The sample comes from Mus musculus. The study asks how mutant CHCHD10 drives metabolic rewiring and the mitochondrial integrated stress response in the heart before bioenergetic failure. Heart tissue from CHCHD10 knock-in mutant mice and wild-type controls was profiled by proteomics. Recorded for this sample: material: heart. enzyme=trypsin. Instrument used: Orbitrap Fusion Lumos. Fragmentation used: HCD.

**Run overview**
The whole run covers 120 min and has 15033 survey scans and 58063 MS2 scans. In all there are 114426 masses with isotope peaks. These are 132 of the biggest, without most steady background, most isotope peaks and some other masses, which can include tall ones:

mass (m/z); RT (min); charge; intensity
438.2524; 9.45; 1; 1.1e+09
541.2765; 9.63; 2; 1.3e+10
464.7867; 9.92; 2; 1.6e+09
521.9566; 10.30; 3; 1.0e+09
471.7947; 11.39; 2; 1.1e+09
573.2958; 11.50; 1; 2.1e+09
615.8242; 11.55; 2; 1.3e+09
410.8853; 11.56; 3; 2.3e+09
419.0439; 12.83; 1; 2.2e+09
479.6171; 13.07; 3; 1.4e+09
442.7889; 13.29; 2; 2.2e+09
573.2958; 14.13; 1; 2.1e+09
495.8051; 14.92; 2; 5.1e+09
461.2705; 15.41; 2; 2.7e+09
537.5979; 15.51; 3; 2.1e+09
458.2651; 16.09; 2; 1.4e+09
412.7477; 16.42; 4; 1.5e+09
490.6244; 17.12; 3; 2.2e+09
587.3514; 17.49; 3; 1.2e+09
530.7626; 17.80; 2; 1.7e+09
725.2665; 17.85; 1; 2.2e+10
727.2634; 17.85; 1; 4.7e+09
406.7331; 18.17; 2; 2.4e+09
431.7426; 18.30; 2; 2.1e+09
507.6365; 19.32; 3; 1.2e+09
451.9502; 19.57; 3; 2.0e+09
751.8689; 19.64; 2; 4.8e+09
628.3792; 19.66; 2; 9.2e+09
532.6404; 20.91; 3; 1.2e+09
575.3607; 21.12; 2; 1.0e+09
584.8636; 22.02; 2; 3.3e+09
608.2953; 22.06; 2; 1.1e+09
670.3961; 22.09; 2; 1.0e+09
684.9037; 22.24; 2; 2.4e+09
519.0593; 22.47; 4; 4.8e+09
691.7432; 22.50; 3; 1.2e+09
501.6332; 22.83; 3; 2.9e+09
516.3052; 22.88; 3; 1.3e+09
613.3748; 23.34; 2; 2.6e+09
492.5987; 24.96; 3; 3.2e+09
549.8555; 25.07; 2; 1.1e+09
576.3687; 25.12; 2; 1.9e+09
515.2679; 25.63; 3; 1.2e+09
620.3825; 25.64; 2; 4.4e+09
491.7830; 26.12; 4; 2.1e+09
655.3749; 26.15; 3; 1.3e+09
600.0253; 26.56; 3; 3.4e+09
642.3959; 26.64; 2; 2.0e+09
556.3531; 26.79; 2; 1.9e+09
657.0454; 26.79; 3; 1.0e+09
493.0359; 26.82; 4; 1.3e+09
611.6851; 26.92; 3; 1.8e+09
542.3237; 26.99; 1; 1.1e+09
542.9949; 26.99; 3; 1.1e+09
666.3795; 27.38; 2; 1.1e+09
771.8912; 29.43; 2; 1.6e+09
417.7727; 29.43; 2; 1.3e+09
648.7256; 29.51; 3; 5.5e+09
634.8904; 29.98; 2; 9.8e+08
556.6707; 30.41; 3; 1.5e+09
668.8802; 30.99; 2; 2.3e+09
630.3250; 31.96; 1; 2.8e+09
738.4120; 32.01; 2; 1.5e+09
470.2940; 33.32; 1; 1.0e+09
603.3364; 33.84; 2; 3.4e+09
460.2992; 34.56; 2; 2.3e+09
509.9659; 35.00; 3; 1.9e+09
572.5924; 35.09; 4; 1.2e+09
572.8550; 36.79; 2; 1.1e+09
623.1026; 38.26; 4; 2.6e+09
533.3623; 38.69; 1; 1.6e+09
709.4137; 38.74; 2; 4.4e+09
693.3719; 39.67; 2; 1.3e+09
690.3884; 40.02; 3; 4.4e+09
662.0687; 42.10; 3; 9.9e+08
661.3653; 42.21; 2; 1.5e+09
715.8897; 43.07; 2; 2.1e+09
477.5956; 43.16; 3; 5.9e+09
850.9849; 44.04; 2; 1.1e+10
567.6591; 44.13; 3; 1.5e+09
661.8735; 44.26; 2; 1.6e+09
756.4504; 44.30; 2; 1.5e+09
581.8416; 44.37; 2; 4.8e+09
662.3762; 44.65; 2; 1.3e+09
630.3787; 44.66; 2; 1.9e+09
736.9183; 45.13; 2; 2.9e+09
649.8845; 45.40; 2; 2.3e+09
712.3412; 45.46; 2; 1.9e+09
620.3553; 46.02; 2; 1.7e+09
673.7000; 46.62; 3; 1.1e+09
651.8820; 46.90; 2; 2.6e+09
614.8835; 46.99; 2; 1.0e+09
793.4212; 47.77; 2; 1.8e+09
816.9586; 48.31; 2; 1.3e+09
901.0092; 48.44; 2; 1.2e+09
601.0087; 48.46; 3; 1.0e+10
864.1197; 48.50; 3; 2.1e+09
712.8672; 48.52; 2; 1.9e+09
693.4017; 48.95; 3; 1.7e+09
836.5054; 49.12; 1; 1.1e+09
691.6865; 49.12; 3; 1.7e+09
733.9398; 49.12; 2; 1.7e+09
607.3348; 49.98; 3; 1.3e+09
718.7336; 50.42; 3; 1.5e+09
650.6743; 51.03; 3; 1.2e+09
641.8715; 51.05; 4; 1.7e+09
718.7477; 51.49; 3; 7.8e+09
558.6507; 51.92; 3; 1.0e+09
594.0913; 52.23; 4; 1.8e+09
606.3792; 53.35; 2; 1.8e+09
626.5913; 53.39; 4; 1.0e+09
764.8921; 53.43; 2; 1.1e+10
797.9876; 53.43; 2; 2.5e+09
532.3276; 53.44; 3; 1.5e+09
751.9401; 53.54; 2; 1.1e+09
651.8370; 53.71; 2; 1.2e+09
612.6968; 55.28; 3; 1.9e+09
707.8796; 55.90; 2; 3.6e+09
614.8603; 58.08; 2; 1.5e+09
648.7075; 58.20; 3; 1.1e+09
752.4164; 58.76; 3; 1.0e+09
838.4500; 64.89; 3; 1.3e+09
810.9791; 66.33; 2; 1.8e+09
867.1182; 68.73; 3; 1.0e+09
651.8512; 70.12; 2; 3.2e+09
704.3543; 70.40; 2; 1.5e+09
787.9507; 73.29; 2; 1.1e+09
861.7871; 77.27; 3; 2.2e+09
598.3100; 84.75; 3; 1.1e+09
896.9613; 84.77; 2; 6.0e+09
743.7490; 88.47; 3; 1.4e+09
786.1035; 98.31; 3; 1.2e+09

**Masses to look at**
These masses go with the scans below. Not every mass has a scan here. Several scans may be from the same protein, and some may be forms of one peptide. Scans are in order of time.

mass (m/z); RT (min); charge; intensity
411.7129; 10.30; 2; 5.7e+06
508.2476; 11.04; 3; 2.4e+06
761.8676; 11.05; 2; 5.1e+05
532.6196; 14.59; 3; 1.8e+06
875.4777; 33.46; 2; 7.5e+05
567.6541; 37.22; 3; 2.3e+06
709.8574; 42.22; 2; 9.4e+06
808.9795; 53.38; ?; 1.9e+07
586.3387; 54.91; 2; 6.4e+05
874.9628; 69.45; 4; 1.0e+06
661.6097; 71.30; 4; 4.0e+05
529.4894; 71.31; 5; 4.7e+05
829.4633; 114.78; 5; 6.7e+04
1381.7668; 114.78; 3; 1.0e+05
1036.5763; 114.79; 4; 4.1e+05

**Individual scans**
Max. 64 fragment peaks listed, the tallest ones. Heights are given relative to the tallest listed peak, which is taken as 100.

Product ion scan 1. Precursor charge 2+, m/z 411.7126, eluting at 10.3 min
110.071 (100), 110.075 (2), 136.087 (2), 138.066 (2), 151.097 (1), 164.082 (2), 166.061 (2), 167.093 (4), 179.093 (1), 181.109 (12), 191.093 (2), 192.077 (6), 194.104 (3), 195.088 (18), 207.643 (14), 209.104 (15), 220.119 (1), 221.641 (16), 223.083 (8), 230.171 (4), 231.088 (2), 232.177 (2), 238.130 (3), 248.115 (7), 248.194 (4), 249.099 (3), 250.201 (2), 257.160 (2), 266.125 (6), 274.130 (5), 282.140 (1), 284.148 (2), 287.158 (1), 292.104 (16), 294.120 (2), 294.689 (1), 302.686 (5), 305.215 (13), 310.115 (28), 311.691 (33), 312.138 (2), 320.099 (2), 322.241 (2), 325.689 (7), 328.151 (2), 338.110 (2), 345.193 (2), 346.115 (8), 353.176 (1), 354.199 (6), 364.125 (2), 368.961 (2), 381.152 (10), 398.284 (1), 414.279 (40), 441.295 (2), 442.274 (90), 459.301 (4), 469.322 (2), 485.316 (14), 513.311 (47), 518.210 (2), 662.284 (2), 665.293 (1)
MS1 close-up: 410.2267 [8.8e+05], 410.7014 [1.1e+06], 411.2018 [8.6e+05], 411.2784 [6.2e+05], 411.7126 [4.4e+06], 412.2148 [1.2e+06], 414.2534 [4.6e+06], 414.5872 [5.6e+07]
Top hit: unknown

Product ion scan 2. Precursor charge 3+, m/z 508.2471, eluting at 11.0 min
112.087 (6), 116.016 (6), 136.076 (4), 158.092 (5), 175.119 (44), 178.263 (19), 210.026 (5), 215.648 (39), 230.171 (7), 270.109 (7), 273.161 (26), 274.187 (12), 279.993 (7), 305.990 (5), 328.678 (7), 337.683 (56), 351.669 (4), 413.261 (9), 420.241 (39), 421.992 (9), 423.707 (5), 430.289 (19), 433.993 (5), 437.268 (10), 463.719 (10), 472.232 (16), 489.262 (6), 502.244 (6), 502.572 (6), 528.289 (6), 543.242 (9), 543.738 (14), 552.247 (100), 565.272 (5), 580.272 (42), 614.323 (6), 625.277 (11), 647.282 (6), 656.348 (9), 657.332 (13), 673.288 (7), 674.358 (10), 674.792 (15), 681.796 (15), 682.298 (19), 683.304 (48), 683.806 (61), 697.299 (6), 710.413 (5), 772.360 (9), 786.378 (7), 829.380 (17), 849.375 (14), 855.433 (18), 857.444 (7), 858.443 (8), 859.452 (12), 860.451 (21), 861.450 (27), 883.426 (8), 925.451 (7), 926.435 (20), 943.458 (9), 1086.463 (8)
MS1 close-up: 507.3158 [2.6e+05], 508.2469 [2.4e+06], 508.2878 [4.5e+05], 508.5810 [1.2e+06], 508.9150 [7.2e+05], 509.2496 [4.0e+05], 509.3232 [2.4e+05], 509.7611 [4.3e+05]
Top hit: (+304.21)-DC(+57.02)PGDEDRVR
Match confidence: almost certain
Protein: Coiled-coil domain-containing protein 22 (Ccdc22, Q9JIG7)
Assigned peaks:
ion	m/z
imm R-NH3	112.087
y1-NH3	158.092
y1	175.119
y3(2+)	215.648
internal PGD	270.109
y4(2+)	273.161
y2	274.187
y5-H2O(2+)	328.678
y5(2+)	337.683
y3-NH3	413.261
b1	420.241
y7(2+)	423.707
y3	430.289
y8-NH3(2+)	463.719
y8(2+)	472.232
precursor-H2O(3+)	502.244
precursor-NH3(3+)	502.572
y4-NH3	528.289
y9-H2O(2+)	543.242
y9-NH3(2+)	543.738
y9(2+)	552.247
b2	580.272
b8(2+)	625.277
y5-H2O	656.348
y5-NH3	657.332
y5	674.358
y6-NH3	772.360
y7-NH3	829.380
b5	849.375
y8-H2O	925.451
y8-NH3	926.435
y8	943.458
y9-NH3	1086.463

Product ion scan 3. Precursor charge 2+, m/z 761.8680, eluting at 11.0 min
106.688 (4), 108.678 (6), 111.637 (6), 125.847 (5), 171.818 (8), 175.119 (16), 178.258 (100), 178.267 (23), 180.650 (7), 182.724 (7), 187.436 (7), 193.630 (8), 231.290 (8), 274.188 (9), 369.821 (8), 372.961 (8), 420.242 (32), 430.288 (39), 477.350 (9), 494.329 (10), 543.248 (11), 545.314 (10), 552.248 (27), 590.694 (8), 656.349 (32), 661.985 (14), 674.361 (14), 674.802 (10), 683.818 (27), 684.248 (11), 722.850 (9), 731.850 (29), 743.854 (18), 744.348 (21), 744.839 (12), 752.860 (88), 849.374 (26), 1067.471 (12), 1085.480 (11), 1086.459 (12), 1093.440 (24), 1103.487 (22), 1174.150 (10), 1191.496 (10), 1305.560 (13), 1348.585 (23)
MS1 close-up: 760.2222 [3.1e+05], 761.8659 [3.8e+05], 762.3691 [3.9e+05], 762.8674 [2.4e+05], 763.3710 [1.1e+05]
The same neutral mass as scan 2, at another charge and at about the same time. Recurring here: that scan's b1, b5, y1, y2, y3, y5 and y9(2+).
Top hit: (+304.21)-DC(+57.02)PGDEDRVR
Match confidence: almost certain
Protein: Coiled-coil domain-containing protein 22 (Ccdc22, Q9JIG7)
Assigned peaks:
ion	m/z
y1	175.119
y2	274.188
b1	420.242
y3	430.288
y9-H2O(2+)	543.248
y4	545.314
y9(2+)	552.248
y5-H2O	656.349
y5	674.361
b9(2+)	674.802
precursor-H2O(2+)	752.860
b5	849.374
y9-H2O	1085.480
y9-NH3	1086.459
b7	1093.440
y9	1103.487

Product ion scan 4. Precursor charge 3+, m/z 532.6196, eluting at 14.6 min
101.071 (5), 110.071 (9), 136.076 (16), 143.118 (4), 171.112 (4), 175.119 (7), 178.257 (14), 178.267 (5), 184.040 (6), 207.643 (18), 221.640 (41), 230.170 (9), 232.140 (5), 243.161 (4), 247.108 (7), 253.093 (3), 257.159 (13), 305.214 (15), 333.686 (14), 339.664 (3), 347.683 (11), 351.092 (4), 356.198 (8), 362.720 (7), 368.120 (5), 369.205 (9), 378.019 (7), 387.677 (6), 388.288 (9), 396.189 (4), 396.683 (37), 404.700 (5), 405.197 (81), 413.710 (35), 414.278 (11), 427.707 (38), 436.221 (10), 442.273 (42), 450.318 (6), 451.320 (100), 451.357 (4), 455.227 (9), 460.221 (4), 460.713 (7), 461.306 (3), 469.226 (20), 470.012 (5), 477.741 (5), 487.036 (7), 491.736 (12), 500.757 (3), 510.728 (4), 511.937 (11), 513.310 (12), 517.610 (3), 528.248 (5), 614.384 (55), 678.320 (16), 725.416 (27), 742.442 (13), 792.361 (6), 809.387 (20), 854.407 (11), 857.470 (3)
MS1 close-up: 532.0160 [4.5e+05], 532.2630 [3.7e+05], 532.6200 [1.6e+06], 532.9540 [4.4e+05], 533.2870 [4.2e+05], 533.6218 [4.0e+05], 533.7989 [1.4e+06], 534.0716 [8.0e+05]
Top hit: (+304.21)-FTADDQYK(+304.21)
Match confidence: highly likely
Protein: Neuroblastoma amplified sequence (Nbas, E9Q411)
Assigned peaks:
ion	m/z
imm Q	101.071
imm Y	136.076
tag ion	305.214
y1	451.320
y2	614.384
y3-NH3	725.416
y3	742.442
y4	857.470

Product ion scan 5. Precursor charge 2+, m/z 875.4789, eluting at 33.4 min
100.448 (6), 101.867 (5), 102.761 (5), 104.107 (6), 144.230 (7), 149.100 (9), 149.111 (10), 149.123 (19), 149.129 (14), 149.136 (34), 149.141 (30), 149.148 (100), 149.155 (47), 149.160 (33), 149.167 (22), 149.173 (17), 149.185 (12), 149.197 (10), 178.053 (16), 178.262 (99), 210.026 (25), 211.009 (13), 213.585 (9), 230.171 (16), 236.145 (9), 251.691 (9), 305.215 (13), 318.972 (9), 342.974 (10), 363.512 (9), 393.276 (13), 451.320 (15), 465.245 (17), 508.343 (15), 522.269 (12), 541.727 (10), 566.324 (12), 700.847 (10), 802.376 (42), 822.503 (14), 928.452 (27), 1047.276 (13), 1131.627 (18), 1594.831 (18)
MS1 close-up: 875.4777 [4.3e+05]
Top hit: (+304.21)-C(+57.02)GPPPDISNGK(+304.21)
Match confidence: almost certain
Protein: C4b-binding protein (C4bpa, P08607)
Assigned peaks:
ion	m/z
tag ion	305.215
y1	451.320
b1	465.245
y2	508.343
b2	522.269
y8(2+)	566.324
y5	822.503
b6	928.452
y8	1131.627

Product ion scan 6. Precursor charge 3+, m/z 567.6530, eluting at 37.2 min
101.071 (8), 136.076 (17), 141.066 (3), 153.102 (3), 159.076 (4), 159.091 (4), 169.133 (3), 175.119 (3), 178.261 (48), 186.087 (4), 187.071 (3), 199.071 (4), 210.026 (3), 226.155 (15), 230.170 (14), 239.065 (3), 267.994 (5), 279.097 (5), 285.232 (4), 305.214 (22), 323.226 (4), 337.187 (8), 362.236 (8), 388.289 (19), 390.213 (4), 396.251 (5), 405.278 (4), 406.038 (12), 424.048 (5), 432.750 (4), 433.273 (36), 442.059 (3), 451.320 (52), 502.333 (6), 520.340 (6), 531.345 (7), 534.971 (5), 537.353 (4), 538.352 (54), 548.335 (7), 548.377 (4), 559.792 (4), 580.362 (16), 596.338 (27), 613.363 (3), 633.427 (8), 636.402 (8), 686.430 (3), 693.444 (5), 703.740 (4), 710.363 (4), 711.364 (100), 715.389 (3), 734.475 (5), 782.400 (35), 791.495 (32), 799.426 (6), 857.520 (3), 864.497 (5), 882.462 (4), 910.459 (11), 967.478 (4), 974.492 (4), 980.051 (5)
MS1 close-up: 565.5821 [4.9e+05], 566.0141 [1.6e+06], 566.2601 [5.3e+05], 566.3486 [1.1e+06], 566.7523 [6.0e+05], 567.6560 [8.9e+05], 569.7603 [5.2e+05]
Top hit: (+304.21)-GAYDAQGT(-18.01)LSK(+304.21)
Match confidence: about even
Other contenders: (+304.21)-GAYDAQGTLS(-18.01)K(+304.21) (less likely)
These differ only in where the modification sits.
Protein: Isoform 4 of Myelin basic protein (Mbp, P04370-4) (or a close relative), if the peptide is right
Assigned peaks (top candidate):
ion	m/z
imm Q	101.071
imm Y	136.076
internal GT(-18.01)	141.066
internal DA-CO	159.076
internal QG	186.087
internal DA	187.071
internal YD	279.097
tag ion	305.214
b1	362.236
y5(2+)	396.251
a2	405.278
b2	433.273
y1	451.320
y2-H2O	520.340
y2	538.352
b3	596.338
y3-H2O	633.427
b4	711.364
y4	734.475
b5	782.400
y5	791.495
a6	882.462
b6	910.459
b7	967.478

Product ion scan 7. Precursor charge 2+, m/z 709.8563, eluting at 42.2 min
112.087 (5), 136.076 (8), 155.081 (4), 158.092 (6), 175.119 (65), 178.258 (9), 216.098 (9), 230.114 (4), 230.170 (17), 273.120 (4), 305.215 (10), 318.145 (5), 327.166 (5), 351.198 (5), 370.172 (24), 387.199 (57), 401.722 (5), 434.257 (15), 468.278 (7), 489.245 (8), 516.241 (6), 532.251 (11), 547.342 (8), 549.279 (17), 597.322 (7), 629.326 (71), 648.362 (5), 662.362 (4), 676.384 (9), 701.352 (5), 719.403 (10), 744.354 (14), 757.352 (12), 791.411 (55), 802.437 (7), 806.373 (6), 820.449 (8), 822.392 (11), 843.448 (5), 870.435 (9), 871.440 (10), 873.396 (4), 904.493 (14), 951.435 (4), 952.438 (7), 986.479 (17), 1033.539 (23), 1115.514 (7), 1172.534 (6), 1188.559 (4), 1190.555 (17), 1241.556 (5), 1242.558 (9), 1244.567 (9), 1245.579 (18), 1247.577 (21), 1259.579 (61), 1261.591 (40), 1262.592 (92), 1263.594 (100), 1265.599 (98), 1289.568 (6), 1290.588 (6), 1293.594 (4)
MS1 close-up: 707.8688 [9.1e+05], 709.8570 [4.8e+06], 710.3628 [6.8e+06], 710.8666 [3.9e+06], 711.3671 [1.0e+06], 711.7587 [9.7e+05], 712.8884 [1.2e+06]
Top hit: (+304.21)-YEC(+57.02)LPGYGR
Match confidence: highly likely
Protein: C4b-binding protein (C4bpa, P08607)
Assigned peaks:
ion	m/z
imm R-NH3	112.087
imm Y	136.076
y1-NH3	158.092
y1	175.119
tag ion	305.215
b1	468.278
y5-NH3	532.251
y5	549.279
b2	597.322
y6	662.362
b3	757.352
y7	822.392
b4	870.435
y8	951.435
Probable second peptide in the scan: (+304.21)-ELEDIEPDR (2+, m/z 710.36): y3 387.199, y4 516.241, b2 547.342, y5 629.326, b3 676.384, y6 744.354, b4 791.411, y7 873.396, b5 904.493, y8 986.479, b6 1033.539

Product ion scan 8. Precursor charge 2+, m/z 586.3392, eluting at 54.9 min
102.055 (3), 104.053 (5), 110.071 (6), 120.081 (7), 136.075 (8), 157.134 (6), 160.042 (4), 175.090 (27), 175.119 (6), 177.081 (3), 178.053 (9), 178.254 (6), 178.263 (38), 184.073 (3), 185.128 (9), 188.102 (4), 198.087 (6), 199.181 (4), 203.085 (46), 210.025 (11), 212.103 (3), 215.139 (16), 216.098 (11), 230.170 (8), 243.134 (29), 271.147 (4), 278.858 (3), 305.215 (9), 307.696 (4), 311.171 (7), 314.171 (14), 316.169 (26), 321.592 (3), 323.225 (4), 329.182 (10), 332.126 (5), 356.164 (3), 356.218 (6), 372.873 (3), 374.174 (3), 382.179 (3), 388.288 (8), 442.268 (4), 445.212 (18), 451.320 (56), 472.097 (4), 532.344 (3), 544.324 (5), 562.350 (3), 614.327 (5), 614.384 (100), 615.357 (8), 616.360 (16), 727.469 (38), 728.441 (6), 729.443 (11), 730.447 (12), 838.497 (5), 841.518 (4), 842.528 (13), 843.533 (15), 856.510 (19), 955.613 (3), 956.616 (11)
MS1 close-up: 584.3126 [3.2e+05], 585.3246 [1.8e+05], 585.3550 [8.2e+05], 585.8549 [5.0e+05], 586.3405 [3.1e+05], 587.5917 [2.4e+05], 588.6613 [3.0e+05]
Top hit: MALEIYK(+304.21)
Match confidence: almost certain
Protein: C4b-binding protein (C4bpa, P08607)
Assigned peaks:
ion	m/z
imm E	102.055
imm M	104.053
imm Y	136.075
internal AL-CO	157.134
a2	175.090
internal AL	185.128
b2	203.085
internal LE-CO	215.139
internal LE	243.134
tag ion	305.215
internal ALE	314.171
b3	316.169
internal LEI	356.218
b4	445.212
y1	451.320
y2	614.384
y3	727.469
y4-H2O	838.497
y4	856.510

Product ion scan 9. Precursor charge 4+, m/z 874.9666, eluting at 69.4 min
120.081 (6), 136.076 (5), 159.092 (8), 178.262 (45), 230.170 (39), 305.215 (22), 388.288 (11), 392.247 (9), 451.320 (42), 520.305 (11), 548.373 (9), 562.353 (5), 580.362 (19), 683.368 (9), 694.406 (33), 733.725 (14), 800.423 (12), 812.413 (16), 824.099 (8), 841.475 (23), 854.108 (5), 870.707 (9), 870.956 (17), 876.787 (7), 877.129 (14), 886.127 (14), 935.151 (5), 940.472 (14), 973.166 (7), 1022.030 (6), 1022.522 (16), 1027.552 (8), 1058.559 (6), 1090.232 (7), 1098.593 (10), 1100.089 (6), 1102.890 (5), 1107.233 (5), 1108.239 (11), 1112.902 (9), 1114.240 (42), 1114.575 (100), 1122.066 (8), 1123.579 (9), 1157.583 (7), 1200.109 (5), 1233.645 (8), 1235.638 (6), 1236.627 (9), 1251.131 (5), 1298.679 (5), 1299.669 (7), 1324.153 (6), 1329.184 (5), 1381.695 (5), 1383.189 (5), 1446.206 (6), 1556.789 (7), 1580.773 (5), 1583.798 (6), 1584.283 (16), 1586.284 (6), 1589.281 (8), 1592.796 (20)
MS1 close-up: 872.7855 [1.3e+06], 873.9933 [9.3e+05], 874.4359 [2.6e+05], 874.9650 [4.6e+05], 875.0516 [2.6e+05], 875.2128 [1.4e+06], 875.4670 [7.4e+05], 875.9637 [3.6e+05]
Top hit: (+304.21)-SQYEQLAEQNRK(+304.21)DAEAWFNEK(+304.21)
Match confidence: almost certain
Protein: Keratin, type I cytoskeletal 10 (KRT10, P13645, Homo sapiens) (or a close relative), a common contaminant
Assigned peaks:
ion	m/z
imm F	120.081
imm Y	136.076
imm W	159.092
tag ion	305.215
b1	392.247
y1	451.320
b2	520.305
y2-H2O	562.353
y2	580.362
b3	683.368
y3	694.406
b13(3+)	733.725
b15(3+)	800.423
b4	812.413
b16(3+)	824.099
y4	841.475
precursor-NH3(4+)	870.707
precursor-NH3(4+) M+1	870.956
b17(3+)	886.127
b18(3+)	935.151
b5	940.472
b19(3+)	973.166
y5	1027.552
y6	1098.593
b13(2+)	1100.089
b16(2+)	1235.638
y8	1298.679
b9	1381.695

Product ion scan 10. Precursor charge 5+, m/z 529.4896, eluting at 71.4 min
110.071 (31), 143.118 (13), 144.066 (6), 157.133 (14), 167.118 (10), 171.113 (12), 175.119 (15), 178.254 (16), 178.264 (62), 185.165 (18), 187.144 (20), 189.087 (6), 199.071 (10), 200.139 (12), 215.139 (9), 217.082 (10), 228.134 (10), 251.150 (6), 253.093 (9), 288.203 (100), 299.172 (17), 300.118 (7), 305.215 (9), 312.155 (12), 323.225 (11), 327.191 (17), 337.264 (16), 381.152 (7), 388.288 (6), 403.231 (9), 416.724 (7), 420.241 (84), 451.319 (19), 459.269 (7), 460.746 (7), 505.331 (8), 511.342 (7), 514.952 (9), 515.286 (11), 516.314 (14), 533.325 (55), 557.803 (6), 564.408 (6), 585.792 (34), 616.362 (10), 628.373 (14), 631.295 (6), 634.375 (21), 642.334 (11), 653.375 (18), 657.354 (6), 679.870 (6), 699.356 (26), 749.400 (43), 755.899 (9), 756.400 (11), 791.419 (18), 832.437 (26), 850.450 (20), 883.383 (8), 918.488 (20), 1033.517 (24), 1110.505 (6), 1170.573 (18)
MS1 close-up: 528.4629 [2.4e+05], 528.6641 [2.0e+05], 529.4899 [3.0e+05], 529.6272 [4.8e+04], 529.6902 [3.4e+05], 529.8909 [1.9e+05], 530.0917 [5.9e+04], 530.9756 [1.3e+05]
Top hit: (+304.21)-DITDTLVAINIHDGAHHLDLR
Match confidence: almost certain
Protein: Lysosomal Pro-X carboxypeptidase (Prcp, Q7TMR0)
Assigned peaks:
ion	m/z
imm H	110.071
internal VA-CO	143.118
internal VA	171.113
y1	175.119
internal IT-CO	187.144
internal TD-CO	189.087
internal TD-H2O	199.071
internal IN-CO	200.139
internal IT	215.139
internal TD	217.082
internal IN	228.134
internal IH	251.150
internal HD	253.093
y2	288.203
internal AIN	299.172
tag ion	305.215
y5(2+)	327.191
internal HDGA	381.152
y3	403.231
b1	420.241
a2	505.331
y4	516.314
b2	533.325
y10(2+)	585.792
b3-H2O	616.362
b3	634.375
y11(2+)	642.334
y5	653.375
y12(2+)	699.356
b4	749.400
y13(2+)	755.899
y13(2+) M+1	756.400
y14(2+)	791.419
b5-H2O	832.437
b5	850.450
y8	918.488
y9	1033.517
y10	1170.573

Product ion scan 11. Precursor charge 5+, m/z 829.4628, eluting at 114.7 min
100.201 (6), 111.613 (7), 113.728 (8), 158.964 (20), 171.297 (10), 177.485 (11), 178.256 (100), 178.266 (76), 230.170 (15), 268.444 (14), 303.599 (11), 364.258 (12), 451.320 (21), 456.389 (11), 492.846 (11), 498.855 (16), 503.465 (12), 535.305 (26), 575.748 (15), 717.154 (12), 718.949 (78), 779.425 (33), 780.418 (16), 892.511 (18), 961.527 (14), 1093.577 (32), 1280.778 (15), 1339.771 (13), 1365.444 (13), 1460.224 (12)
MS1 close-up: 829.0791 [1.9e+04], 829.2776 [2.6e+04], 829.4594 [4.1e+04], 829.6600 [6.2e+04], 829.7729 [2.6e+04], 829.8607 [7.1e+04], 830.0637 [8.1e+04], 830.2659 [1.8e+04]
Top hit: (+304.21)-ETPFLSNPGTNLVFEDEISALQPEVDK(+304.21)LK(+304.21)
Match confidence: highly likely
Protein: 5'-nucleotidase (Nt5e, Q61503)
Assigned peaks:
ion	m/z
y1	451.320
y3(2+)	498.855
b2	535.305
y7(2+)	718.949
b4	779.425
b5	892.511
b6-H2O	961.527
b7	1093.577

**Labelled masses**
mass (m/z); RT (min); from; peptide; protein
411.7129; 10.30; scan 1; unassigned; -
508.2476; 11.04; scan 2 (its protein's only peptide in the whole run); (+304.21)-DC(+57.02)PGDEDRVR; Ccdc22 (rests on one peptide)
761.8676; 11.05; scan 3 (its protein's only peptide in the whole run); (+304.21)-DC(+57.02)PGDEDRVR; Ccdc22 (rests on one peptide)
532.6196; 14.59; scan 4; (+304.21)-FTADDQYK(+304.21); Nbas
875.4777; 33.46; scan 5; (+304.21)-C(+57.02)GPPPDISNGK(+304.21); C4bpa
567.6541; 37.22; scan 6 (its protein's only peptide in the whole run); (+304.21)-GAYDAQGT(-18.01)LSK(+304.21) (uncertain); Mbp (or a close relative), if the peptide is right (rests on one peptide)
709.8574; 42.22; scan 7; (+304.21)-YEC(+57.02)LPGYGR; C4bpa
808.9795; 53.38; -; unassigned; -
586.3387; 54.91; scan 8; MALEIYK(+304.21); C4bpa
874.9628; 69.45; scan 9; (+304.21)-SQYEQLAEQNRK(+304.21)DAEAWFNEK(+304.21); KRT10 of Homo sapiens (or a close relative), a contaminant
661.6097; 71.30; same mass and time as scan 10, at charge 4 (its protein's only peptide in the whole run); (+304.21)-DITDTLVAINIHDGAHHLDLR; Prcp (rests on one peptide)
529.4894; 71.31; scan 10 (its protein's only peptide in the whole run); (+304.21)-DITDTLVAINIHDGAHHLDLR; Prcp (rests on one peptide)
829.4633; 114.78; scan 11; (+304.21)-ETPFLSNPGTNLVFEDEISALQPEVDK(+304.21)LK(+304.21); Nt5e
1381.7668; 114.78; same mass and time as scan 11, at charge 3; (+304.21)-ETPFLSNPGTNLVFEDEISALQPEVDK(+304.21)LK(+304.21); Nt5e
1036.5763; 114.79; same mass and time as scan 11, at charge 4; (+304.21)-ETPFLSNPGTNLVFEDEISALQPEVDK(+304.21)LK(+304.21); Nt5e

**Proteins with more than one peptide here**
- Scans 5, 7 and 8: 3 peptides of C4b-binding protein (C4bpa, P08607). These scans cover residues 86-94, 181-191 and 442-448 of its 469 residues.